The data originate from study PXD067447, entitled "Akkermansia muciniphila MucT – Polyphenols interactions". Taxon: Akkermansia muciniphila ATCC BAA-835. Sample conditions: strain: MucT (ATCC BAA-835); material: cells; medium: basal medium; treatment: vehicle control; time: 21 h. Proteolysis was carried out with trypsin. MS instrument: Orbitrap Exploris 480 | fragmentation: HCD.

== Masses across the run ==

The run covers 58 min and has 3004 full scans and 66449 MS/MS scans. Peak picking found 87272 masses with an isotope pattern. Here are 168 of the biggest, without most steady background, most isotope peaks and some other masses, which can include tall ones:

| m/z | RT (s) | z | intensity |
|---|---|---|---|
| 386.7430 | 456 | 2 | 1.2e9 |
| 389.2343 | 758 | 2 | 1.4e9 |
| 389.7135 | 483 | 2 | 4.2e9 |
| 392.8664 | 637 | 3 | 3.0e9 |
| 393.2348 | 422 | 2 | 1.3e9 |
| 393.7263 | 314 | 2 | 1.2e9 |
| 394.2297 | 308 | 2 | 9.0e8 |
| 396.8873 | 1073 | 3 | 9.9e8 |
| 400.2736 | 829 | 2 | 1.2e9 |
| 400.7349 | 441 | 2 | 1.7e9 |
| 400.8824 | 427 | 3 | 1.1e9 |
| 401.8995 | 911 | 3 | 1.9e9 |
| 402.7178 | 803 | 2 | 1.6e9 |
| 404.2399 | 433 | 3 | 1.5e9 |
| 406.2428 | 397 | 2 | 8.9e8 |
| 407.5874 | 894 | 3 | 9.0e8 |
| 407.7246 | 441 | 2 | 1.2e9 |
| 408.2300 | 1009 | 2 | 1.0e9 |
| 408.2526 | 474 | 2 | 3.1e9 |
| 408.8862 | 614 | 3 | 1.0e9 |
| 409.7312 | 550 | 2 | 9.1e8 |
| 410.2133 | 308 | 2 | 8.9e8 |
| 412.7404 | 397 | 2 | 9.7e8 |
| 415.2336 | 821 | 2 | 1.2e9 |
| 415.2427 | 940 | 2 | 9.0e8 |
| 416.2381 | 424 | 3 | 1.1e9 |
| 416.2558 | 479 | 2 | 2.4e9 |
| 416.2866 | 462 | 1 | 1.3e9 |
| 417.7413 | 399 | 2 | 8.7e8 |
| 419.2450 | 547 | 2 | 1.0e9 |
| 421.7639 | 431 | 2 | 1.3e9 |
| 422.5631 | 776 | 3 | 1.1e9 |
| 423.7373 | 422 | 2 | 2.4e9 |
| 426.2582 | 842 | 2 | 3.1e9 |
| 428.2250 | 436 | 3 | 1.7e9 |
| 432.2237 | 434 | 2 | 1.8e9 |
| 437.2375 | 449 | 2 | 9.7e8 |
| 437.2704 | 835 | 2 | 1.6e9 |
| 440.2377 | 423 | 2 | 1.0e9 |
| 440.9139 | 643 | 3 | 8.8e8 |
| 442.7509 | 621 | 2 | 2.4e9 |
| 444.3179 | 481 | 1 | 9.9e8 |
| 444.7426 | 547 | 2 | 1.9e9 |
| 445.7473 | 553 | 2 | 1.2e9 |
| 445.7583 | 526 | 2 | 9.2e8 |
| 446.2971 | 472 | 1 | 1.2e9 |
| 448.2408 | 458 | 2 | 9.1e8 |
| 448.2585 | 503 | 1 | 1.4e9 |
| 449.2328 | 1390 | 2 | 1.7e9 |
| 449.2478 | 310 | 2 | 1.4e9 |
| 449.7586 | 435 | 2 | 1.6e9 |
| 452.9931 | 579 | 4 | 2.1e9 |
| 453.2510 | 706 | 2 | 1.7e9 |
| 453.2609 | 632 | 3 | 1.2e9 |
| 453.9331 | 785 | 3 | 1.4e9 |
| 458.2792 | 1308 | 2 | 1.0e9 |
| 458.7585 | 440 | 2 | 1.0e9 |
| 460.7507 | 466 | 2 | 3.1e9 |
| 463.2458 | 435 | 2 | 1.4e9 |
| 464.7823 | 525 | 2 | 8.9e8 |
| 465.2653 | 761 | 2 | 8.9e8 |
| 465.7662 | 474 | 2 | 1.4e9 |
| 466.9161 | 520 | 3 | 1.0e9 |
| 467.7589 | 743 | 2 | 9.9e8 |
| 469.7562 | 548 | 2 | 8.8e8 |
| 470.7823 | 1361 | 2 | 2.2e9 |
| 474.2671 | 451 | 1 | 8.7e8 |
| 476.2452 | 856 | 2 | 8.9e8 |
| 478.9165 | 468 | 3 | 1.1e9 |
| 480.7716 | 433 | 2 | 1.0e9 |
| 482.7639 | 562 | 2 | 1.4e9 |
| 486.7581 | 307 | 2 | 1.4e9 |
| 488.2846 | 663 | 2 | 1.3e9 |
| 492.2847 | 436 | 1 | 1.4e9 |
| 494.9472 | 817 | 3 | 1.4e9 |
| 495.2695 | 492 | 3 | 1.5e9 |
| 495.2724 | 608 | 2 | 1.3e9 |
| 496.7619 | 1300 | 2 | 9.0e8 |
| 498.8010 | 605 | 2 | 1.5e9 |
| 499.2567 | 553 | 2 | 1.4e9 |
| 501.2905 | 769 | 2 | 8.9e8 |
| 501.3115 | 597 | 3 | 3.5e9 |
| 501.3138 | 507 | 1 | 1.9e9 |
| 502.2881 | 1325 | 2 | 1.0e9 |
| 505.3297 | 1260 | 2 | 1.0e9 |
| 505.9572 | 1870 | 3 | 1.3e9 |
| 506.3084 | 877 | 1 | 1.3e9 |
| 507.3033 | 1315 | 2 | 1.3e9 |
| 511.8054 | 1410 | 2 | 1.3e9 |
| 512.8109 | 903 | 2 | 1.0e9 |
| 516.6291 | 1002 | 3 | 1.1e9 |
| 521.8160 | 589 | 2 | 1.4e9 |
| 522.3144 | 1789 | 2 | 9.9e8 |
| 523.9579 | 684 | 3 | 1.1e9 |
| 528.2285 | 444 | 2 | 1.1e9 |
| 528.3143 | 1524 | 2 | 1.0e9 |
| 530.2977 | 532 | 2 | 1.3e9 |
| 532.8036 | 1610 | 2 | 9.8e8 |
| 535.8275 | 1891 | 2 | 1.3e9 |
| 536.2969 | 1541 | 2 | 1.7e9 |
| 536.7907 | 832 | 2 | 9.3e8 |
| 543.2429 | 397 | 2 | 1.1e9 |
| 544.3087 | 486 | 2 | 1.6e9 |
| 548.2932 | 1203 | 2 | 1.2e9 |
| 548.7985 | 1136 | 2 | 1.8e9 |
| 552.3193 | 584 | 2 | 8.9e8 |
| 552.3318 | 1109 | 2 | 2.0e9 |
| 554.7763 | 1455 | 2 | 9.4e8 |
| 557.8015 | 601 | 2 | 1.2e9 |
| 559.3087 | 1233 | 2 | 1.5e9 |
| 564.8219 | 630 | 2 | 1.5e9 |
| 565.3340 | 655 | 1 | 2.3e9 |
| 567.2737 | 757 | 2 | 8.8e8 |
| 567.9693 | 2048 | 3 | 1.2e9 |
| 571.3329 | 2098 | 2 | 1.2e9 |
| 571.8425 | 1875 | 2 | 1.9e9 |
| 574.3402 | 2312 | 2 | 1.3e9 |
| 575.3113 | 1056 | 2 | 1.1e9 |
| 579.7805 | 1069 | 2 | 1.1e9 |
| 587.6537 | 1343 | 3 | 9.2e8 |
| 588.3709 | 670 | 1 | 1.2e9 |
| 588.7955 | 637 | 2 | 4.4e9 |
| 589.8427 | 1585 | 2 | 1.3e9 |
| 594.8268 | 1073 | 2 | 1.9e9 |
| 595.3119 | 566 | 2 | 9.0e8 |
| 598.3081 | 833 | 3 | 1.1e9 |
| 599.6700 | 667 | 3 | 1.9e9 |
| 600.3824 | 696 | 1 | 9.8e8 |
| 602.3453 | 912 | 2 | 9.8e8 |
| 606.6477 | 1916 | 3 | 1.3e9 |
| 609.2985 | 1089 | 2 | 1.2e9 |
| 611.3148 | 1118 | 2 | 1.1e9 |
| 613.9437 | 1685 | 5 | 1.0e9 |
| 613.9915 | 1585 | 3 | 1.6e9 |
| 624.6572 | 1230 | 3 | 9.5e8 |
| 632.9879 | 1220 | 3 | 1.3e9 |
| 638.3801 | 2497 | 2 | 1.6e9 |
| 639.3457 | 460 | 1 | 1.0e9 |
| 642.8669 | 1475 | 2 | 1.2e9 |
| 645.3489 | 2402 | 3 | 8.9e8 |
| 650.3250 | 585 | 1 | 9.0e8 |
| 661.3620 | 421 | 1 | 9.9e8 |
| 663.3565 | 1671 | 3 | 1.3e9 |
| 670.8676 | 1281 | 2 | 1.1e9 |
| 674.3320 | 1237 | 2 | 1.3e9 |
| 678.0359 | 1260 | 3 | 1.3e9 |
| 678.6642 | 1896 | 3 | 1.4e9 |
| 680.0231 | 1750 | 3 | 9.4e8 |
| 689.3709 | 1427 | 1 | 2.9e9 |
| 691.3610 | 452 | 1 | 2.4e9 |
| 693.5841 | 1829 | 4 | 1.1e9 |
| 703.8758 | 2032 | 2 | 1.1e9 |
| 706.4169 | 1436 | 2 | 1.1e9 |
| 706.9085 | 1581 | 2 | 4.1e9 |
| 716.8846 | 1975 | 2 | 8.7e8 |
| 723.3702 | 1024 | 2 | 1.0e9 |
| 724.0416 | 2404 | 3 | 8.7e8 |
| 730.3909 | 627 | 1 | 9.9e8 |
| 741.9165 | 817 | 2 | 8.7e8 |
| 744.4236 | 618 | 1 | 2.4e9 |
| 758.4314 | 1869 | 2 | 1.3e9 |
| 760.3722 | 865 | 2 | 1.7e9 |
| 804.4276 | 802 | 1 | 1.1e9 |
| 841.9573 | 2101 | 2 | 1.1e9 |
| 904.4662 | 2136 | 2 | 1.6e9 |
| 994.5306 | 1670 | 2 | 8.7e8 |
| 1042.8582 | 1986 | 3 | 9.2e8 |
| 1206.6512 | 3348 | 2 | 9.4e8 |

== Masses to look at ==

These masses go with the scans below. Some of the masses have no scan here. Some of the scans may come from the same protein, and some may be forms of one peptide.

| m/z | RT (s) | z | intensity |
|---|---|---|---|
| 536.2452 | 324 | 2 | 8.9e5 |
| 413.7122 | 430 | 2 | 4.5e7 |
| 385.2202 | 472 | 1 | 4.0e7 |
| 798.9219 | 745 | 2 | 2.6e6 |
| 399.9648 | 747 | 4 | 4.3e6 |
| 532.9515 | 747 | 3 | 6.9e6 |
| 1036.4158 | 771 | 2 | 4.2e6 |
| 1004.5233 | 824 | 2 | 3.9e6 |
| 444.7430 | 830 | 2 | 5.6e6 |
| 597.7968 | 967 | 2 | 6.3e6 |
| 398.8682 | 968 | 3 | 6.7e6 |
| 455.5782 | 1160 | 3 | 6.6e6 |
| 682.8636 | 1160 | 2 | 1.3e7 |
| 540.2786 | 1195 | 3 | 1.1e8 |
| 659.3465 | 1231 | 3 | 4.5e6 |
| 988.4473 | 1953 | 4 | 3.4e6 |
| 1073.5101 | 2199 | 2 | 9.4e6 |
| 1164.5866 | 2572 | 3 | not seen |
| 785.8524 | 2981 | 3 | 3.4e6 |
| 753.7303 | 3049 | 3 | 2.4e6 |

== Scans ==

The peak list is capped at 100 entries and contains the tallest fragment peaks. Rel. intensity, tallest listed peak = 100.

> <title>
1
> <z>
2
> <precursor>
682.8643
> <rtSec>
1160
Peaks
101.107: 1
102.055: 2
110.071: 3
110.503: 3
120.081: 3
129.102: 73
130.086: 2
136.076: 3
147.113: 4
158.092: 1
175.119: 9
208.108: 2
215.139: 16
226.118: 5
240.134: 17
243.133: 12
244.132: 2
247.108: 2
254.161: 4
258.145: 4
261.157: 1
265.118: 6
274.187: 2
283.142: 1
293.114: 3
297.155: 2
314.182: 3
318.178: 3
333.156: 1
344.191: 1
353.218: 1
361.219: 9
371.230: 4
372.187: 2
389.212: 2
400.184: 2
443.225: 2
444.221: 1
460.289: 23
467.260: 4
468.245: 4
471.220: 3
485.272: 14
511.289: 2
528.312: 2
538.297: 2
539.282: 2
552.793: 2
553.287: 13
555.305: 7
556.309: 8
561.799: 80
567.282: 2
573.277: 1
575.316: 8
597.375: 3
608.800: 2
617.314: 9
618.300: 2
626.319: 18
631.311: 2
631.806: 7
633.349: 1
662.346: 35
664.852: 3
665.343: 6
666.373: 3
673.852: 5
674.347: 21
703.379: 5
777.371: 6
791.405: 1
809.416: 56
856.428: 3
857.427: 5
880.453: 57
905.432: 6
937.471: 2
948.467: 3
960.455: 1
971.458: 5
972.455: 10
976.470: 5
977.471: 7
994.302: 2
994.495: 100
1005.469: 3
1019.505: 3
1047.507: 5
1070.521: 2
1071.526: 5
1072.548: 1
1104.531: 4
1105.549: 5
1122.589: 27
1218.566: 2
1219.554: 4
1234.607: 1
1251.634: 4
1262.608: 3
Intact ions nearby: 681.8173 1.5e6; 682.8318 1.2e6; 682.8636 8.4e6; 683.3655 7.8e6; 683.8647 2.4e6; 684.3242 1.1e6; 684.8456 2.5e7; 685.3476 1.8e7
Sequences that fit:
1. IEKNAFSDVSVR (0.99)
Matched peaks: 994.495: y_9, 561.799: y_10 2+, 880.453: y_8, 809.416: y_7, 662.346: y_6, 1122.589: y_10, 460.289: y_4, 674.347: precursor-NH3 2+, 626.319: y_11 2+, 240.134: internal-EK-H2O, 215.139: a_2, 485.272: b_4, 553.287: y_10-NH3 2+, 243.133: b_2, 617.314: y_11-H2O 2+, 361.219: y_3, 175.119: y_1, 556.309: b_5, 575.316: y_5, 977.471: y_9-NH3, 905.432: b_8, 673.852: precursor-H2O 2+, 703.379: b_6, 371.230: b_3, 468.245: b_4-NH3, 258.145: internal-EK, 467.260: b_4-H2O, 1251.634: y_11, 120.081: imm(F), 314.182: internal-KNA, 539.282: b_5-NH3, 552.793: y_10-H2O 2+, 372.187: internal-EKN, 443.225: internal-EKNA, 274.187: y_2, 528.312: a_5, 538.297: b_5-H2O, 102.055: imm(E), 444.221: b_8-H2O 2+, 353.218: b_3-H2O, 158.092: y_1-NH3, 791.405: y_7-H2O, 1234.607: y_11-NH3, 333.156: internal-NAF, 101.107: imm(K), 344.191: y_3-NH3

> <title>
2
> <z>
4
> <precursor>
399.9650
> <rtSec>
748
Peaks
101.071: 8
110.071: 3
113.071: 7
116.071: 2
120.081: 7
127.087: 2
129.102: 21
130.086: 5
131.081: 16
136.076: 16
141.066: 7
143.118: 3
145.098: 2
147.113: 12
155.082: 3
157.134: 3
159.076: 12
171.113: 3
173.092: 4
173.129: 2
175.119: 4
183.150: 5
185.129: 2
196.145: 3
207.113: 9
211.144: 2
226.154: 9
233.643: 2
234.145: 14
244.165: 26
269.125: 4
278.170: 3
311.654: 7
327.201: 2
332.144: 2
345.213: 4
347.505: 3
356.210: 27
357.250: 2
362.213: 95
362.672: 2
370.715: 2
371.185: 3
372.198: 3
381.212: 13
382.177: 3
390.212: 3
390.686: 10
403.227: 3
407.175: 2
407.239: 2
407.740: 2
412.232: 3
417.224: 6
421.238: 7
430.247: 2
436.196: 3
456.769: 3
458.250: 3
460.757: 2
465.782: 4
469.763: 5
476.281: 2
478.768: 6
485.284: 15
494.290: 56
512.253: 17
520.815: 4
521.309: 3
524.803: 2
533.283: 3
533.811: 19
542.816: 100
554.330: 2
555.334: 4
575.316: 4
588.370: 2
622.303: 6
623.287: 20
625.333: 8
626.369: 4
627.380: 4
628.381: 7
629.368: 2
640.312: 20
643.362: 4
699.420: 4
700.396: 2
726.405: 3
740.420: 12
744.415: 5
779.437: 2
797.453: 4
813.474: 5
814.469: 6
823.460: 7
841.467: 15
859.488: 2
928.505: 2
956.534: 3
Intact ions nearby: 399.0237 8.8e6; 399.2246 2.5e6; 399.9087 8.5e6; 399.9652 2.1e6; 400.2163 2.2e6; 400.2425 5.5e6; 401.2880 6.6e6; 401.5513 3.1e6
Sequences that fit:
1. IAYPSHNPEAKIEK (0.90)
Matched peaks: 129.102: y_1-H2O, 136.076: imm(Y), 147.113: y_1, 625.333: y_11 2+, 417.224: y_11 3+, 814.469: y_7, 130.086: y_1-NH3, 797.453: y_7-NH3, 110.071: imm(H), 533.283: y_9 2+, 157.134: a_2, 700.396: y_6-NH3, 588.370: y_5, 407.740: y_7 2+, 928.505: y_8, 185.129: b_2

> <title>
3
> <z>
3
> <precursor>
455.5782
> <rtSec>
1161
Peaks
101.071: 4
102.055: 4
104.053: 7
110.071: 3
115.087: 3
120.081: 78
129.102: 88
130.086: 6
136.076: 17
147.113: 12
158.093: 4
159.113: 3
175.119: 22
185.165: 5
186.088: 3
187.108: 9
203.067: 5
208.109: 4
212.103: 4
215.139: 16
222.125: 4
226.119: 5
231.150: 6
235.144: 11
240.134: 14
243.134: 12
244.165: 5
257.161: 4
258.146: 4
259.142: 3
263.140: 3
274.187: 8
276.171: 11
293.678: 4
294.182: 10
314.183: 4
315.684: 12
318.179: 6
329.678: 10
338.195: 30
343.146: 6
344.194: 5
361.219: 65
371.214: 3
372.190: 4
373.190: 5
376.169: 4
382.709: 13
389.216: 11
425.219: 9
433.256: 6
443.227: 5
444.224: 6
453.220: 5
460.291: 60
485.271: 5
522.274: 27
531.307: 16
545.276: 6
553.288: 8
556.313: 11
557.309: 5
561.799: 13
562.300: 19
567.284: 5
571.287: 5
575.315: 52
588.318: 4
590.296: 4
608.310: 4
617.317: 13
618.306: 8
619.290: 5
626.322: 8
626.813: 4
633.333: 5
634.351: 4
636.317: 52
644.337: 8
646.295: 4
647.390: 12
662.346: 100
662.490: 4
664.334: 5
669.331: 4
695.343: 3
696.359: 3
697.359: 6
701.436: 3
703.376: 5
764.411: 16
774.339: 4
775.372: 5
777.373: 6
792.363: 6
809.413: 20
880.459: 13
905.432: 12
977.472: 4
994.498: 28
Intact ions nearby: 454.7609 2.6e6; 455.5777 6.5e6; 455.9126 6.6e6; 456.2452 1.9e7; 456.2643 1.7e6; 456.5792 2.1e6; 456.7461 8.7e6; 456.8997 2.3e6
The same neutral mass as scan 1, in a different charge state and at about the same time. Recurring here: scan 1's y_4, y_5, y_6, y_7, y_8, y_9, y_10 2+ and y_11 2+.
Sequences that fit:
1. IEKNAFSDVSVR (0.99)
Matched peaks: 662.346: y_6, 120.081: imm(F), 361.219: y_3, 460.291: y_4, 575.315: y_5, 994.498: y_9, 175.119: y_1, 809.413: y_7, 215.139: a_2, 240.134: internal-EK-H2O, 561.799: y_10 2+, 880.459: y_8, 617.317: y_11-H2O 2+, 905.432: b_8, 243.134: b_2, 556.313: b_5, 187.108: internal-VS, 644.337: y_6-H2O, 274.187: y_2, 626.322: y_11 2+, 553.288: y_10-NH3 2+, 344.194: y_3-NH3, 485.271: b_4, 203.067: internal-SD, 453.220: b_8 2+, 443.227: internal-EKNA, 703.376: b_6, 557.309: y_5-H2O, 314.183: internal-KNA, 372.190: internal-EKN, 257.161: y_2-NH3, 258.146: internal-EK, 158.093: y_1-NH3, 102.055: imm(E), 977.472: y_9-NH3, 159.113: internal-VS-CO, 186.088: internal-NA
Probable co-eluting peptide: FKNPMFK, 2+, precursor 456.24. Ions: 147.113: y_1, 276.171: b_2, 294.182: y_2, 425.219: y_3, 522.274: y_4, 618.306: b_5, 636.317: y_5, 764.411: y_6

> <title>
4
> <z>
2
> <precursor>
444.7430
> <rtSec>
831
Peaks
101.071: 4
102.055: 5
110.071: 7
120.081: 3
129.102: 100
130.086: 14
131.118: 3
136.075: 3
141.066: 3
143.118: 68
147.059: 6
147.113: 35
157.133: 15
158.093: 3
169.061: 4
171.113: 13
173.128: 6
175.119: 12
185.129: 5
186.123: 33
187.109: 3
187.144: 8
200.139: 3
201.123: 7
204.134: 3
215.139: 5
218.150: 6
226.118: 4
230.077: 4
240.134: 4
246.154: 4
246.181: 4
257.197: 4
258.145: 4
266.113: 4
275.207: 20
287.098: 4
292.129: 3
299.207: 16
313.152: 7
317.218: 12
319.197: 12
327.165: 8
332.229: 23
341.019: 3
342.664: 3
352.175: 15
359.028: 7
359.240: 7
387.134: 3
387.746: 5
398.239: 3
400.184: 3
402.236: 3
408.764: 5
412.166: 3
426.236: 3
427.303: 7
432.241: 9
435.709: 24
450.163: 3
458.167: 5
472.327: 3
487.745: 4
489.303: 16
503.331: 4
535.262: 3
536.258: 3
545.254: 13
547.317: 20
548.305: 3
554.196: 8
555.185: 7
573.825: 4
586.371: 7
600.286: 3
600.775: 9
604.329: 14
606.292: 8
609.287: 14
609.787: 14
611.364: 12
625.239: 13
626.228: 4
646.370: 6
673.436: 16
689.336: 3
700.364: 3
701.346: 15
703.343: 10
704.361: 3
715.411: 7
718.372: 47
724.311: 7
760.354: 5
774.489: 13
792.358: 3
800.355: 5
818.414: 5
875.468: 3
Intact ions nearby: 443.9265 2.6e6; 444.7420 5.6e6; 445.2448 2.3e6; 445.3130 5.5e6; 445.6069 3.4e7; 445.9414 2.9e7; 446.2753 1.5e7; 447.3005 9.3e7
Sequences that fit:
1. GLNDGLTAK (0.99)
Matched peaks: 129.102: y_1-H2O, 143.118: a_2, 718.372: y_7, 147.113: y_1, 489.303: y_5, 701.346: y_7-NH3, 604.329: y_6, 130.086: y_1-NH3, 171.113: b_2, 319.197: y_3, 201.123: y_2-NH3, 218.150: y_2, 287.098: internal-NDG, 700.364: y_7-H2O, 400.184: b_4, 200.139: y_2-H2O

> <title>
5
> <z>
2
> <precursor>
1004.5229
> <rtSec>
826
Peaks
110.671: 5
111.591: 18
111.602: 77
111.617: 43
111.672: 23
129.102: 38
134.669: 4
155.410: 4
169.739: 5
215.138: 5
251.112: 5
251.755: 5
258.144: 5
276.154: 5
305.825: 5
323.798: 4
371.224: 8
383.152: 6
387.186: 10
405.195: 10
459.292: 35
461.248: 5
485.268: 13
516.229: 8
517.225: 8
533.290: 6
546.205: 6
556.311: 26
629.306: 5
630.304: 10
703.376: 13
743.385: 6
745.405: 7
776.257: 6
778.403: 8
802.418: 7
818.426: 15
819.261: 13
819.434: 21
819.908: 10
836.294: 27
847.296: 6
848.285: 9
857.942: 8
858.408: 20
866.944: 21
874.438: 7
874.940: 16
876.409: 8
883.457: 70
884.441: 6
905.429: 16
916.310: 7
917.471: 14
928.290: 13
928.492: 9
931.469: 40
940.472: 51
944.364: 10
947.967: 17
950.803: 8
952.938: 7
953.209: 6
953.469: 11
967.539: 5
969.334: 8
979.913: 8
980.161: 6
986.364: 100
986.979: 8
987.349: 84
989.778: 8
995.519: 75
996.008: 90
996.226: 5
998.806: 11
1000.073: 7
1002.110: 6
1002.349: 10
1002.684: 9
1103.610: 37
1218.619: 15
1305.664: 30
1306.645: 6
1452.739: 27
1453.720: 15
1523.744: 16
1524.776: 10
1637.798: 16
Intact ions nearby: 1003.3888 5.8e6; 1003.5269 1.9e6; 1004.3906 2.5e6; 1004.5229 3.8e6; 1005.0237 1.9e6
Against scan 1, this peptide measures about 643.32 Da heavier. Shared peaks include scan 1's b_3, b_4, b_5, b_6 and b_8. Shifted by that mass: that scan's y_1 to 818.426 (y_6 here), y_4 to 1103.610 (y_9 here), y_5 to 1218.619 (y_10 here), y_6 to 1305.664 (y_11 here), y_7 to 1452.739 (y_12 here).
Sequences that fit:
1. IEKNAFSDVSVREKEEK (0.99)
Matched peaks: 996.008: precursor-NH3 2+, 995.519: precursor-H2O 2+, 883.457: y_15 2+, 931.469: b_16 2+, 129.102: y_1-H2O, 1103.610: y_9, 1305.664: y_11, 1452.739: y_12, 556.311: b_5, 866.944: b_15 2+, 947.967: y_16 2+, 1637.798: y_14, 905.429: b_8, 874.940: y_15-NH3 2+, 1523.744: y_13, 818.426: y_6, 1218.619: y_10, 485.268: b_4, 703.376: b_6, 387.186: y_3-H2O, 405.195: y_3, 371.224: b_3, 516.229: internal-EKEE, 857.942: b_15-H2O 2+, 874.438: y_15-H2O 2+, 802.418: b_14 2+, 533.290: y_4, 276.154: y_2, 258.144: y_2-H2O, 215.138: a_2, 461.248: internal-KNAF

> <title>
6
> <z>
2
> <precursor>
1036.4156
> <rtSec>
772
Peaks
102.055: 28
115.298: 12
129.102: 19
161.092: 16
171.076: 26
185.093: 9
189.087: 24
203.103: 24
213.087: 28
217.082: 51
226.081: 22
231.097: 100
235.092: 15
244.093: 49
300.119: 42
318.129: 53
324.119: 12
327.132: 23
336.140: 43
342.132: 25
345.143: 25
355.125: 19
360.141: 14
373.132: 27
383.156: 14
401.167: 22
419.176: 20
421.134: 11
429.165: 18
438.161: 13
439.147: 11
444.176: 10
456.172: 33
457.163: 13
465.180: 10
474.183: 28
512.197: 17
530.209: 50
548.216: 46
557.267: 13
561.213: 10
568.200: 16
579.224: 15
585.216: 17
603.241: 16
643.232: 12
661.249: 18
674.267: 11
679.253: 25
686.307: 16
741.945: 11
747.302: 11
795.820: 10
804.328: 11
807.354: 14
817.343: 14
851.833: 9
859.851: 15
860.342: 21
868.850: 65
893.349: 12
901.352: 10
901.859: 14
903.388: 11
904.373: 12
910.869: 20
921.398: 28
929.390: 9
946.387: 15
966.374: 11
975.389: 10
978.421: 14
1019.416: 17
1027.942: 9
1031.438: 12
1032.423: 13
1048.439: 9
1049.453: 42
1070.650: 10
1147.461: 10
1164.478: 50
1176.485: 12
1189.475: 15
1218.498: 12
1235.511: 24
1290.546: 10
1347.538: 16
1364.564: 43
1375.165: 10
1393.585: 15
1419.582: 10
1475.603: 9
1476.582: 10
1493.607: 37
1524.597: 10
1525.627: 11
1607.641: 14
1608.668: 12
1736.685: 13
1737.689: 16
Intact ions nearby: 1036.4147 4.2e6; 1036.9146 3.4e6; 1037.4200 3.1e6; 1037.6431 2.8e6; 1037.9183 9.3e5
Sequences that fit:
1. STETEMKNGADAEENETES (0.99)
Matched peaks: 231.097: internal-TE, 868.850: b_16 2+, 318.129: b_3, 217.082: y_2-H2O, 530.209: b_5-H2O, 1164.478: b_11, 244.093: internal-EN, 548.216: b_5, 1364.564: b_13, 336.140: y_3, 300.119: b_3-H2O, 1049.453: b_10, 1493.607: b_14, 921.398: b_8, 213.087: internal-TE-H2O, 102.055: imm(E), 474.183: internal-ENET, 373.132: internal-EEN, 171.076: b_2-H2O, 342.132: internal-ETE-H2O, 679.253: b_6, 203.103: internal-TE-CO, 189.087: b_2, 1235.511: b_12, 226.081: internal-EN-H2O, 401.167: b_4-H2O, 860.342: b_16-NH3 2+, 910.869: b_17-NH3 2+, 419.176: b_4, 355.125: internal-EEN-H2O, 661.249: b_6-H2O, 1347.538: b_13-NH3, 161.092: a_2, 1737.689: y_16-NH3, 235.092: y_2, 579.224: y_5, 859.851: b_16-H2O 2+, 1393.585: y_13, 1607.641: b_15, 978.421: b_9, 360.141: internal-ETE, 807.354: b_7, 1736.685: b_16, 1032.423: b_10-NH3, 1218.498: b_12-NH3, 904.373: b_8-NH3, 1031.438: b_10-H2O, 903.388: b_8-H2O, 674.267: b_13-NH3 2+, 747.302: b_14 2+, 804.328: b_15 2+, 1524.597: y_14, 561.213: y_5-H2O, 1147.461: b_11-NH3, 795.820: b_15-NH3 2+, 465.180: y_4, 975.389: b_18-NH3 2+, 1476.582: b_14-NH3, 1475.603: b_14-H2O

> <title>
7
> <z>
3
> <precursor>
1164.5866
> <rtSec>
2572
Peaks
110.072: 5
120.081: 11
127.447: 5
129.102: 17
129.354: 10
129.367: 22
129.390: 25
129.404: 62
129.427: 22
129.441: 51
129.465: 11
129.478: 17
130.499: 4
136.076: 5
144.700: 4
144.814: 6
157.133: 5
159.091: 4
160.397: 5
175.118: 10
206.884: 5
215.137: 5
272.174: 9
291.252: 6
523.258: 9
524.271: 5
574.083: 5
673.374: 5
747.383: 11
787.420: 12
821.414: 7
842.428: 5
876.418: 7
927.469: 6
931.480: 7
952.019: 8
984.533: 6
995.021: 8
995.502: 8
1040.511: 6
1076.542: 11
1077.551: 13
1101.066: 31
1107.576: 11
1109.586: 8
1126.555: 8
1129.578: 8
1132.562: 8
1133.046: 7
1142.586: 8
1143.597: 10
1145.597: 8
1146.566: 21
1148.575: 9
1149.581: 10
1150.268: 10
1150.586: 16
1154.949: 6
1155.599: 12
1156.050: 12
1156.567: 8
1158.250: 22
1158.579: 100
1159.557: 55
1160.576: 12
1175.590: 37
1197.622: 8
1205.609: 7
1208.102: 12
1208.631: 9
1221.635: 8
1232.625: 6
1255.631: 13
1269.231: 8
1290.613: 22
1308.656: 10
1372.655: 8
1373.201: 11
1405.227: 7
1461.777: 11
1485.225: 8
Sequences that fit:
1. ALQYRDEILSRVESGLASPDDVPEVVESNFR selected as M+1 (0.90)
Matched peaks: 1158.579: b_21 2+, 1175.590: y_10, 1101.066: b_20 2+, 1158.250: precursor-H2O 3+, 1290.613: y_11, 1077.551: y_9 13C, 787.420: b_13 2+, 1208.102: b_22 2+, 1076.542: y_9, 747.383: b_6, 120.081: imm(F), 1149.581: b_21-H2O 2+, 175.118: y_1, 523.258: y_4, 995.021: b_18 2+, 1142.586: y_21-H2O 2+, 876.418: b_7, 157.133: a_2, 136.076: imm(Y), 673.374: b_11 2+

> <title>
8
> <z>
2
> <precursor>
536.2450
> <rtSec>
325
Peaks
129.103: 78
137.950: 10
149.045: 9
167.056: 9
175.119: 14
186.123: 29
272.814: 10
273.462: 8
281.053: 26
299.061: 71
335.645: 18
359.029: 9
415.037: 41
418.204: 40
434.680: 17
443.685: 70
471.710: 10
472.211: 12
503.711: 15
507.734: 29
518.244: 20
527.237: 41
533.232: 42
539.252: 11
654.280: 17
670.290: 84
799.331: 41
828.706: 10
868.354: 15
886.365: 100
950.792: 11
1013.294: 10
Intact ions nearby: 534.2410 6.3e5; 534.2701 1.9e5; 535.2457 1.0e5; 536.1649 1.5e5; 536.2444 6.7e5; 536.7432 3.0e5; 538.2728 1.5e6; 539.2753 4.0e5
Sequences that fit:
1. GKSEHDGGER (0.99)
Matched peaks: 886.365: y_8, 670.290: y_6, 443.685: y_8 2+, 533.232: y_5, 799.331: y_7, 527.237: precursor-H2O 2+, 418.204: y_4, 507.734: y_9 2+, 186.123: b_2, 335.645: y_6 2+, 654.280: b_6, 434.680: y_8-H2O 2+, 868.354: y_8-H2O, 175.119: y_1, 539.252: b_5

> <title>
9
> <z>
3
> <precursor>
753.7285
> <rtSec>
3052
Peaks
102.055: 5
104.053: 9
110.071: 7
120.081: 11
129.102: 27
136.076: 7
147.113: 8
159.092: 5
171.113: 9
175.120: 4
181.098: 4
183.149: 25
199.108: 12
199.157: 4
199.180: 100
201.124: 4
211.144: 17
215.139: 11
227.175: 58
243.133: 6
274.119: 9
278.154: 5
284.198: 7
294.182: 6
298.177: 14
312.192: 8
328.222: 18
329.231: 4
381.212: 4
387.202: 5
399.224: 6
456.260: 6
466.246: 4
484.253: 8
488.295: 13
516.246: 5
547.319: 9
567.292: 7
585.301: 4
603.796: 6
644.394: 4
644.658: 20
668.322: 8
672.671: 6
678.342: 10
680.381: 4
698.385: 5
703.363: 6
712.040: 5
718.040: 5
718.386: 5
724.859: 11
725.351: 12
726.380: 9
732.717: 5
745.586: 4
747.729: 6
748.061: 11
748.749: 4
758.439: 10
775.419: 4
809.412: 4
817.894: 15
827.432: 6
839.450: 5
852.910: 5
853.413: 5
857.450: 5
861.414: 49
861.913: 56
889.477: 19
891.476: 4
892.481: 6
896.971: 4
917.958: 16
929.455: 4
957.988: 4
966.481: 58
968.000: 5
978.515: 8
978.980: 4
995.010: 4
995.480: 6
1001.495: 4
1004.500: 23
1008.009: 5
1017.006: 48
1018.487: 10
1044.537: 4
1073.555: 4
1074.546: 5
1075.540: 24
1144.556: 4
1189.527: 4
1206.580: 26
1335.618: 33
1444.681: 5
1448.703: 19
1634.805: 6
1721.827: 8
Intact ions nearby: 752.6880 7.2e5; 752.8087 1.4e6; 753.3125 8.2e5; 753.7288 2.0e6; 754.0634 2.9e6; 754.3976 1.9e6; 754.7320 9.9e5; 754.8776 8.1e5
Sequences that fit:
1. IITPISWLEMADMNRPLMK (0.99)
Matched peaks: 199.180: a_2, 227.175: b_2, 966.481: y_16 2+, 861.913: y_14 2+ 13C, 861.414: y_14 2+, 1017.006: y_17 2+, 1335.618: y_11, 129.102: y_1-H2O, 1206.580: y_10, 183.149: internal-PI-CO, 1075.540: y_9, 1004.500: y_8, 644.658: y_16 3+, 1448.703: y_12, 889.477: y_7, 328.222: b_3, 211.144: internal-PI, 917.958: y_15 2+, 817.894: y_13 2+, 298.177: internal-PIS, 488.295: y_4, 199.108: internal-TP, 724.859: y_12 2+, 748.061: precursor-NH3 3+, 215.139: internal-IT, 758.439: y_6, 678.342: y_17 3+, 274.119: internal-SW, 171.113: internal-TP-CO, 104.053: imm(M), 726.380: internal-PISWLE, 312.192: internal-ITP, 668.322: y_11 2+, 484.253: internal-PISW, 1721.827: y_14, 147.113: y_1, 399.224: internal-TPIS, 747.729: precursor-H2O 3+, 294.182: internal-ITP-H2O, 1634.805: y_13, 243.133: internal-LE, 603.796: y_10 2+, 853.413: y_14-NH3 2+ 13C, 102.055: imm(E), 159.092: imm(W), 278.154: y_2, 1008.009: y_17-H2O 2+, 516.246: internal-SWLE, 852.910: y_14-NH3 2+, 387.202: internal-ISW, 644.394: y_5, 201.124: internal-IS, 181.098: internal-TP-H2O, 1073.555: y_18 2+

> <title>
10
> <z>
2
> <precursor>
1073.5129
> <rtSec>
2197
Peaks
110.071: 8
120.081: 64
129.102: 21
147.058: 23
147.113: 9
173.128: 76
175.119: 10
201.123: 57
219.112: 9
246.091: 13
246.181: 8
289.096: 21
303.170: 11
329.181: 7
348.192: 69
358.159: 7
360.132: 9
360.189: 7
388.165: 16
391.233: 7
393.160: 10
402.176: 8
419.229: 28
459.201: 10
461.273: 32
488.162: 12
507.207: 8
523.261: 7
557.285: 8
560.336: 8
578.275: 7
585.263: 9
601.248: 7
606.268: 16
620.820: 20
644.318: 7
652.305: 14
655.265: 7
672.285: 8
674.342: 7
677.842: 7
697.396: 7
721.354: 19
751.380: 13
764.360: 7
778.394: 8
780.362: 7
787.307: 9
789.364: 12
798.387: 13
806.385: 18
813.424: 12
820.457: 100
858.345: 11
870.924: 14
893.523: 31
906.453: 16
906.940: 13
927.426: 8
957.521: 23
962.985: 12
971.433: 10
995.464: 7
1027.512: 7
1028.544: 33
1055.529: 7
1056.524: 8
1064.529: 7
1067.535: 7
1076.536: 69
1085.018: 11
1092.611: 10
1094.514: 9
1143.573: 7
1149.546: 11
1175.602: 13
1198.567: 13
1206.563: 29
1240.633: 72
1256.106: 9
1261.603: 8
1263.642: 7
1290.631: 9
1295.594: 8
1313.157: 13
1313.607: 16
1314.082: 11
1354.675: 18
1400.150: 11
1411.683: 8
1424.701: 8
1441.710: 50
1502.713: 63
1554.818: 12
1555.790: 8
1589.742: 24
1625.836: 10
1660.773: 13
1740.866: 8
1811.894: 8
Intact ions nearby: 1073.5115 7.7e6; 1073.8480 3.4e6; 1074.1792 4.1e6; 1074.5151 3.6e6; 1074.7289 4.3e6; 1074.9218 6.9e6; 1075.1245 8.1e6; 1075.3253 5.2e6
Sequences that fit:
1. VESGLASPDDVPEVVESNFR (0.90)
Matched peaks: 1076.536: y_9, 120.081: imm(F), 1502.713: y_13, 201.123: a_2, 1589.742: y_14, 652.305: y_5, 1175.602: y_10, 1660.773: y_15, 906.940: y_17-H2O 2+, 751.380: y_6, 1149.546: b_12-H2O, 971.433: b_10, 175.119: y_1, 1290.631: y_11, 329.181: internal-SGLA, 644.318: b_7, 523.261: y_4
Probable co-eluting peptide: ATLNGTTHEATTPTGAAYIAALAQPVPSPLAGR, 3+, precursor 1073.57. Ions: 697.396: y_7, 893.523: y_9, 1092.611: y_11, 1198.567: b_12

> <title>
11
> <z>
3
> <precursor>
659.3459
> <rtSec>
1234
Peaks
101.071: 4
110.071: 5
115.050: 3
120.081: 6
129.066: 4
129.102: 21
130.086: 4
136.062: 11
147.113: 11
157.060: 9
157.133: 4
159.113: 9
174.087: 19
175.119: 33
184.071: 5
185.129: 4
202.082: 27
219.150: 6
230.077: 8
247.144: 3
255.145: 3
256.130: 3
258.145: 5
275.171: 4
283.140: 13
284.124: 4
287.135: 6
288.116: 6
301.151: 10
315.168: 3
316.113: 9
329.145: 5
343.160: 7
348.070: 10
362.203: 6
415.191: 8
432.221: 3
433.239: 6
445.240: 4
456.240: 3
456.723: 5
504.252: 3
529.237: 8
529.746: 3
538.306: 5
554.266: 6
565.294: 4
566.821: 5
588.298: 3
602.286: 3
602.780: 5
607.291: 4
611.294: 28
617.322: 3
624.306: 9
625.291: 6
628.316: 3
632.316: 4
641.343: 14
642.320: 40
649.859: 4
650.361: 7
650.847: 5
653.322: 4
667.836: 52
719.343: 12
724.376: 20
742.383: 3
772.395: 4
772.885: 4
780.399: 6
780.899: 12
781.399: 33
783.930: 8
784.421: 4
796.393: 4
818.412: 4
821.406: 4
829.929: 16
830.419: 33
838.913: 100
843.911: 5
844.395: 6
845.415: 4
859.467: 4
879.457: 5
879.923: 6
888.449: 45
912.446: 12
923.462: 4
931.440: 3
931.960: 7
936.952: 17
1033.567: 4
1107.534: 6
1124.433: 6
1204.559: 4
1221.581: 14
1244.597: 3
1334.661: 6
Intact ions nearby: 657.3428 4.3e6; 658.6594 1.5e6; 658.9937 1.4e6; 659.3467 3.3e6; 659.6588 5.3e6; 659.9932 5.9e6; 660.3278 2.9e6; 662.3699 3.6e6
Sequences that fit: no confident match

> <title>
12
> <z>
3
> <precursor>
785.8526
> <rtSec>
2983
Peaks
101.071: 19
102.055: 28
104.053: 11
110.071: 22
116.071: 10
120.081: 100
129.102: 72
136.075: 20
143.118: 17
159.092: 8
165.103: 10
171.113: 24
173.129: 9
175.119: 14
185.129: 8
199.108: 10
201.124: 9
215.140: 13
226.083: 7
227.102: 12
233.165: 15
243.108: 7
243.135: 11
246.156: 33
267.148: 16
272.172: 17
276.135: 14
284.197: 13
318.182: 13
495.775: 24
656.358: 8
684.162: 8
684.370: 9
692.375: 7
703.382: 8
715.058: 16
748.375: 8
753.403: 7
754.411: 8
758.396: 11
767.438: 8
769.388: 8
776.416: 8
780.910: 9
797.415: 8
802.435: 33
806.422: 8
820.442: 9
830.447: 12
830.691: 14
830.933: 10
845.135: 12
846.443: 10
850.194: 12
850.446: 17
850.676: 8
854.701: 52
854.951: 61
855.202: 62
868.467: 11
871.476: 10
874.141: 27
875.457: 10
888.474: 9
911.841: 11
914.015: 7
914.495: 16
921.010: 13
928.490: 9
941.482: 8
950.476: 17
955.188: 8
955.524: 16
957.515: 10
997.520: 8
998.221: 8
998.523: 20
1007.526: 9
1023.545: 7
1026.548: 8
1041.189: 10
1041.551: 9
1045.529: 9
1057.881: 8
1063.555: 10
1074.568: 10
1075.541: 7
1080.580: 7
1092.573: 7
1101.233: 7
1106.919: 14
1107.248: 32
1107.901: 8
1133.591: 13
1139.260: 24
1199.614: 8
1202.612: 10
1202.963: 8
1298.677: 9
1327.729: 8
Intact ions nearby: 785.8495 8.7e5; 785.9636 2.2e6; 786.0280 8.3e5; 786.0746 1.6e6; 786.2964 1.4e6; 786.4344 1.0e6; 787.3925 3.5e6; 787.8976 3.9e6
Sequences that fit: no peptide assigned

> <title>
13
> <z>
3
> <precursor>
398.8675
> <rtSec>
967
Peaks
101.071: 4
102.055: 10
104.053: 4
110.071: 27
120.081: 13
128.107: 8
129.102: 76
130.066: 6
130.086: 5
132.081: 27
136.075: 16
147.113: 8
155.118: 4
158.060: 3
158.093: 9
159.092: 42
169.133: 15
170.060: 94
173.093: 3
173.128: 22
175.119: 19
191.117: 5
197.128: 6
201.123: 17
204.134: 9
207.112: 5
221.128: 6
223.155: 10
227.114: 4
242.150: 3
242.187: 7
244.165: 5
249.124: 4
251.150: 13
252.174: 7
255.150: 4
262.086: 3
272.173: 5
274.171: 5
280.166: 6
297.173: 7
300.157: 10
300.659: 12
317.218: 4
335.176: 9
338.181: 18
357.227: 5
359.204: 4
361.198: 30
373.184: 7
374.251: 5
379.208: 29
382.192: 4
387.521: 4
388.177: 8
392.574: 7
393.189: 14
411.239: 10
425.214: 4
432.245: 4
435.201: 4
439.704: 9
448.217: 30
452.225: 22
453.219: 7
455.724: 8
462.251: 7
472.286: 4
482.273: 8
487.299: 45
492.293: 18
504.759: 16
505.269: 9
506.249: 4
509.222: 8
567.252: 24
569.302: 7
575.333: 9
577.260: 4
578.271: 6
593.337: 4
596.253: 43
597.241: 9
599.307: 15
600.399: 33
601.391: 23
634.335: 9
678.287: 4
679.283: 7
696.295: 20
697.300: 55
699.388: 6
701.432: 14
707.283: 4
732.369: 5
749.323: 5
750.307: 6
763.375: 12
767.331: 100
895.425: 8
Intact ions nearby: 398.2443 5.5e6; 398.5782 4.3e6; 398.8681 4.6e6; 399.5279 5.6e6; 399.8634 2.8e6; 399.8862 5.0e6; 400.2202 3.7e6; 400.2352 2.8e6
Sequences that fit:
1. WLKAEDNYR (0.90)
Matched peaks: 767.331: y_6, 159.092: imm(W), 448.217: y_7 2+, 567.252: y_4, 452.225: y_3, 696.295: y_5, 175.119: y_1, 338.181: y_2, 136.075: imm(Y), 504.759: y_8 2+, 393.189: precursor-NH3 3+, 102.055: imm(E), 411.239: b_3-NH3, 439.704: y_7-NH3 2+, 158.093: y_1-NH3, 482.273: b_4-NH3, 895.425: y_7, 750.307: y_6-NH3, 749.323: y_6-H2O, 272.173: a_2, 435.201: y_3-NH3, 678.287: y_5-H2O
Probable co-eluting peptide: HIQLTLSRPK, 3+, precursor 398.24. Ions: 147.113: y_1, 244.165: y_2, 251.150: b_2, 379.208: b_3, 487.299: y_4, 492.293: b_4, 593.337: b_5, 701.432: y_6

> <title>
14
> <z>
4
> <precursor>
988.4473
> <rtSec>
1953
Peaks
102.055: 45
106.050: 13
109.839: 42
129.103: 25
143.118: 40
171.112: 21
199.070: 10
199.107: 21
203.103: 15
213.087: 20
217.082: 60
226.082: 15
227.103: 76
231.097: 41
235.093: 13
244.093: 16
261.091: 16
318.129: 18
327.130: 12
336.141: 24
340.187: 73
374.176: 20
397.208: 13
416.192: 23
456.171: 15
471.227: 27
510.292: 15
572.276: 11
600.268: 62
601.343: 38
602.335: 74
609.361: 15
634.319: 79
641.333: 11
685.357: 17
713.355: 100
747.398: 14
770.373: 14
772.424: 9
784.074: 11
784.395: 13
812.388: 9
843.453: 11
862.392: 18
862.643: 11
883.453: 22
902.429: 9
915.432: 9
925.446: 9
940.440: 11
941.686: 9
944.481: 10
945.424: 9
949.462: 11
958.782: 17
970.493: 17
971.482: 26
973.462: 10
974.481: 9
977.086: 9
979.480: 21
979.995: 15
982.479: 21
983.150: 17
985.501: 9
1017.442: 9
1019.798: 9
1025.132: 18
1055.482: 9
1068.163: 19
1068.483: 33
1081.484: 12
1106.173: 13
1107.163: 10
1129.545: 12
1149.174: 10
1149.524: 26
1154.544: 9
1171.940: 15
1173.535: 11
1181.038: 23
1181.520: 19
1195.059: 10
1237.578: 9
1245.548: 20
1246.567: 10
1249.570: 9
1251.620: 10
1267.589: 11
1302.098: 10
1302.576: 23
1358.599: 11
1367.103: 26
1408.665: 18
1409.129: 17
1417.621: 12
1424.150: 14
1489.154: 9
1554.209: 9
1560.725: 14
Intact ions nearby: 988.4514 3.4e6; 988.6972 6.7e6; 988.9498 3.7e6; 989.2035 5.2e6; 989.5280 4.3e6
Sequences that fit:
1. AVPEIMELPDAGTLQEGKSTETEMKNGADAEENETES (0.90)
Matched peaks: 217.082: y_2-H2O, 102.055: imm(E), 143.118: a_2, 336.141: y_3, 883.453: b_8, 171.112: b_2, 318.129: y_3-H2O, 510.292: b_5, 770.373: b_7, 235.093: y_2, 106.050: y_1, 397.208: b_4, 641.333: b_6

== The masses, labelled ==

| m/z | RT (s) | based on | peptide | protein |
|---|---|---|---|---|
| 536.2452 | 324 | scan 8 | GKSEHDGGER | Nucleotidyltransferase domain-containing protein (A0AAX0WL26) |
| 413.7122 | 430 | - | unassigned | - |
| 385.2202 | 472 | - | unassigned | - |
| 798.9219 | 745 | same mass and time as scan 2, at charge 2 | IAYPSHNPEAKIEK | Metal dependent phosphohydrolase (B2UMF8) |
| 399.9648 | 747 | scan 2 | IAYPSHNPEAKIEK | Metal dependent phosphohydrolase (B2UMF8) |
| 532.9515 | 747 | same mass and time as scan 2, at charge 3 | IAYPSHNPEAKIEK | Metal dependent phosphohydrolase (B2UMF8) |
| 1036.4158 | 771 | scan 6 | STETEMKNGADAEENETES | Metal dependent phosphohydrolase (B2UMF8) |
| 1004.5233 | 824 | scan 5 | IEKNAFSDVSVREKEEK | Metal dependent phosphohydrolase (B2UMF8) |
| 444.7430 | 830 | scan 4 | GLNDGLTAK | Nucleotidyltransferase domain-containing protein (A0AAX0WL26) |
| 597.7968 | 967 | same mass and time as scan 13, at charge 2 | WLKAEDNYR | Transketolase central region (B2UQI4) |
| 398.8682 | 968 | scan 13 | WLKAEDNYR | Transketolase central region (B2UQI4) |
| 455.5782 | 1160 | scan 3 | IEKNAFSDVSVR | Metal dependent phosphohydrolase (B2UMF8) |
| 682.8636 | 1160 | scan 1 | IEKNAFSDVSVR | Metal dependent phosphohydrolase (B2UMF8) |
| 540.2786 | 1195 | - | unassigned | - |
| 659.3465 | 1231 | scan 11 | unassigned | - |
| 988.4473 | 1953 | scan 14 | AVPEIMELPDAGTLQEGKSTETEMKNGADAEENETES | Metal dependent phosphohydrolase (B2UMF8) |
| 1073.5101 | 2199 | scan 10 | VESGLASPDDVPEVVESNFR | Metal dependent phosphohydrolase (B2UMF8) |
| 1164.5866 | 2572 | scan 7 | ALQYRDEILSRVESGLASPDDVPEVVESNFR selected as M+1 | Metal dependent phosphohydrolase (B2UMF8) |
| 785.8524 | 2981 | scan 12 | unassigned | - |
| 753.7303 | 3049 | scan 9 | IITPISWLEMADMNRPLMK | Metal dependent phosphohydrolase (B2UMF8) |

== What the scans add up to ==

- Scans 1, 2, 3, 5, 6, 7, 9, 10 and 14: 8 peptides of Metal dependent phosphohydrolase (Amuc_0264, B2UMF8). These scans cover residues 269-287, 402-432, 513-540 and 550-586 of its 586 residues.
- Scans 4 and 8: 2 peptides of Nucleotidyltransferase domain-containing protein (CXT95_03350, A0AAX0WL26). These scans cover residues 3-21 of its 116 residues.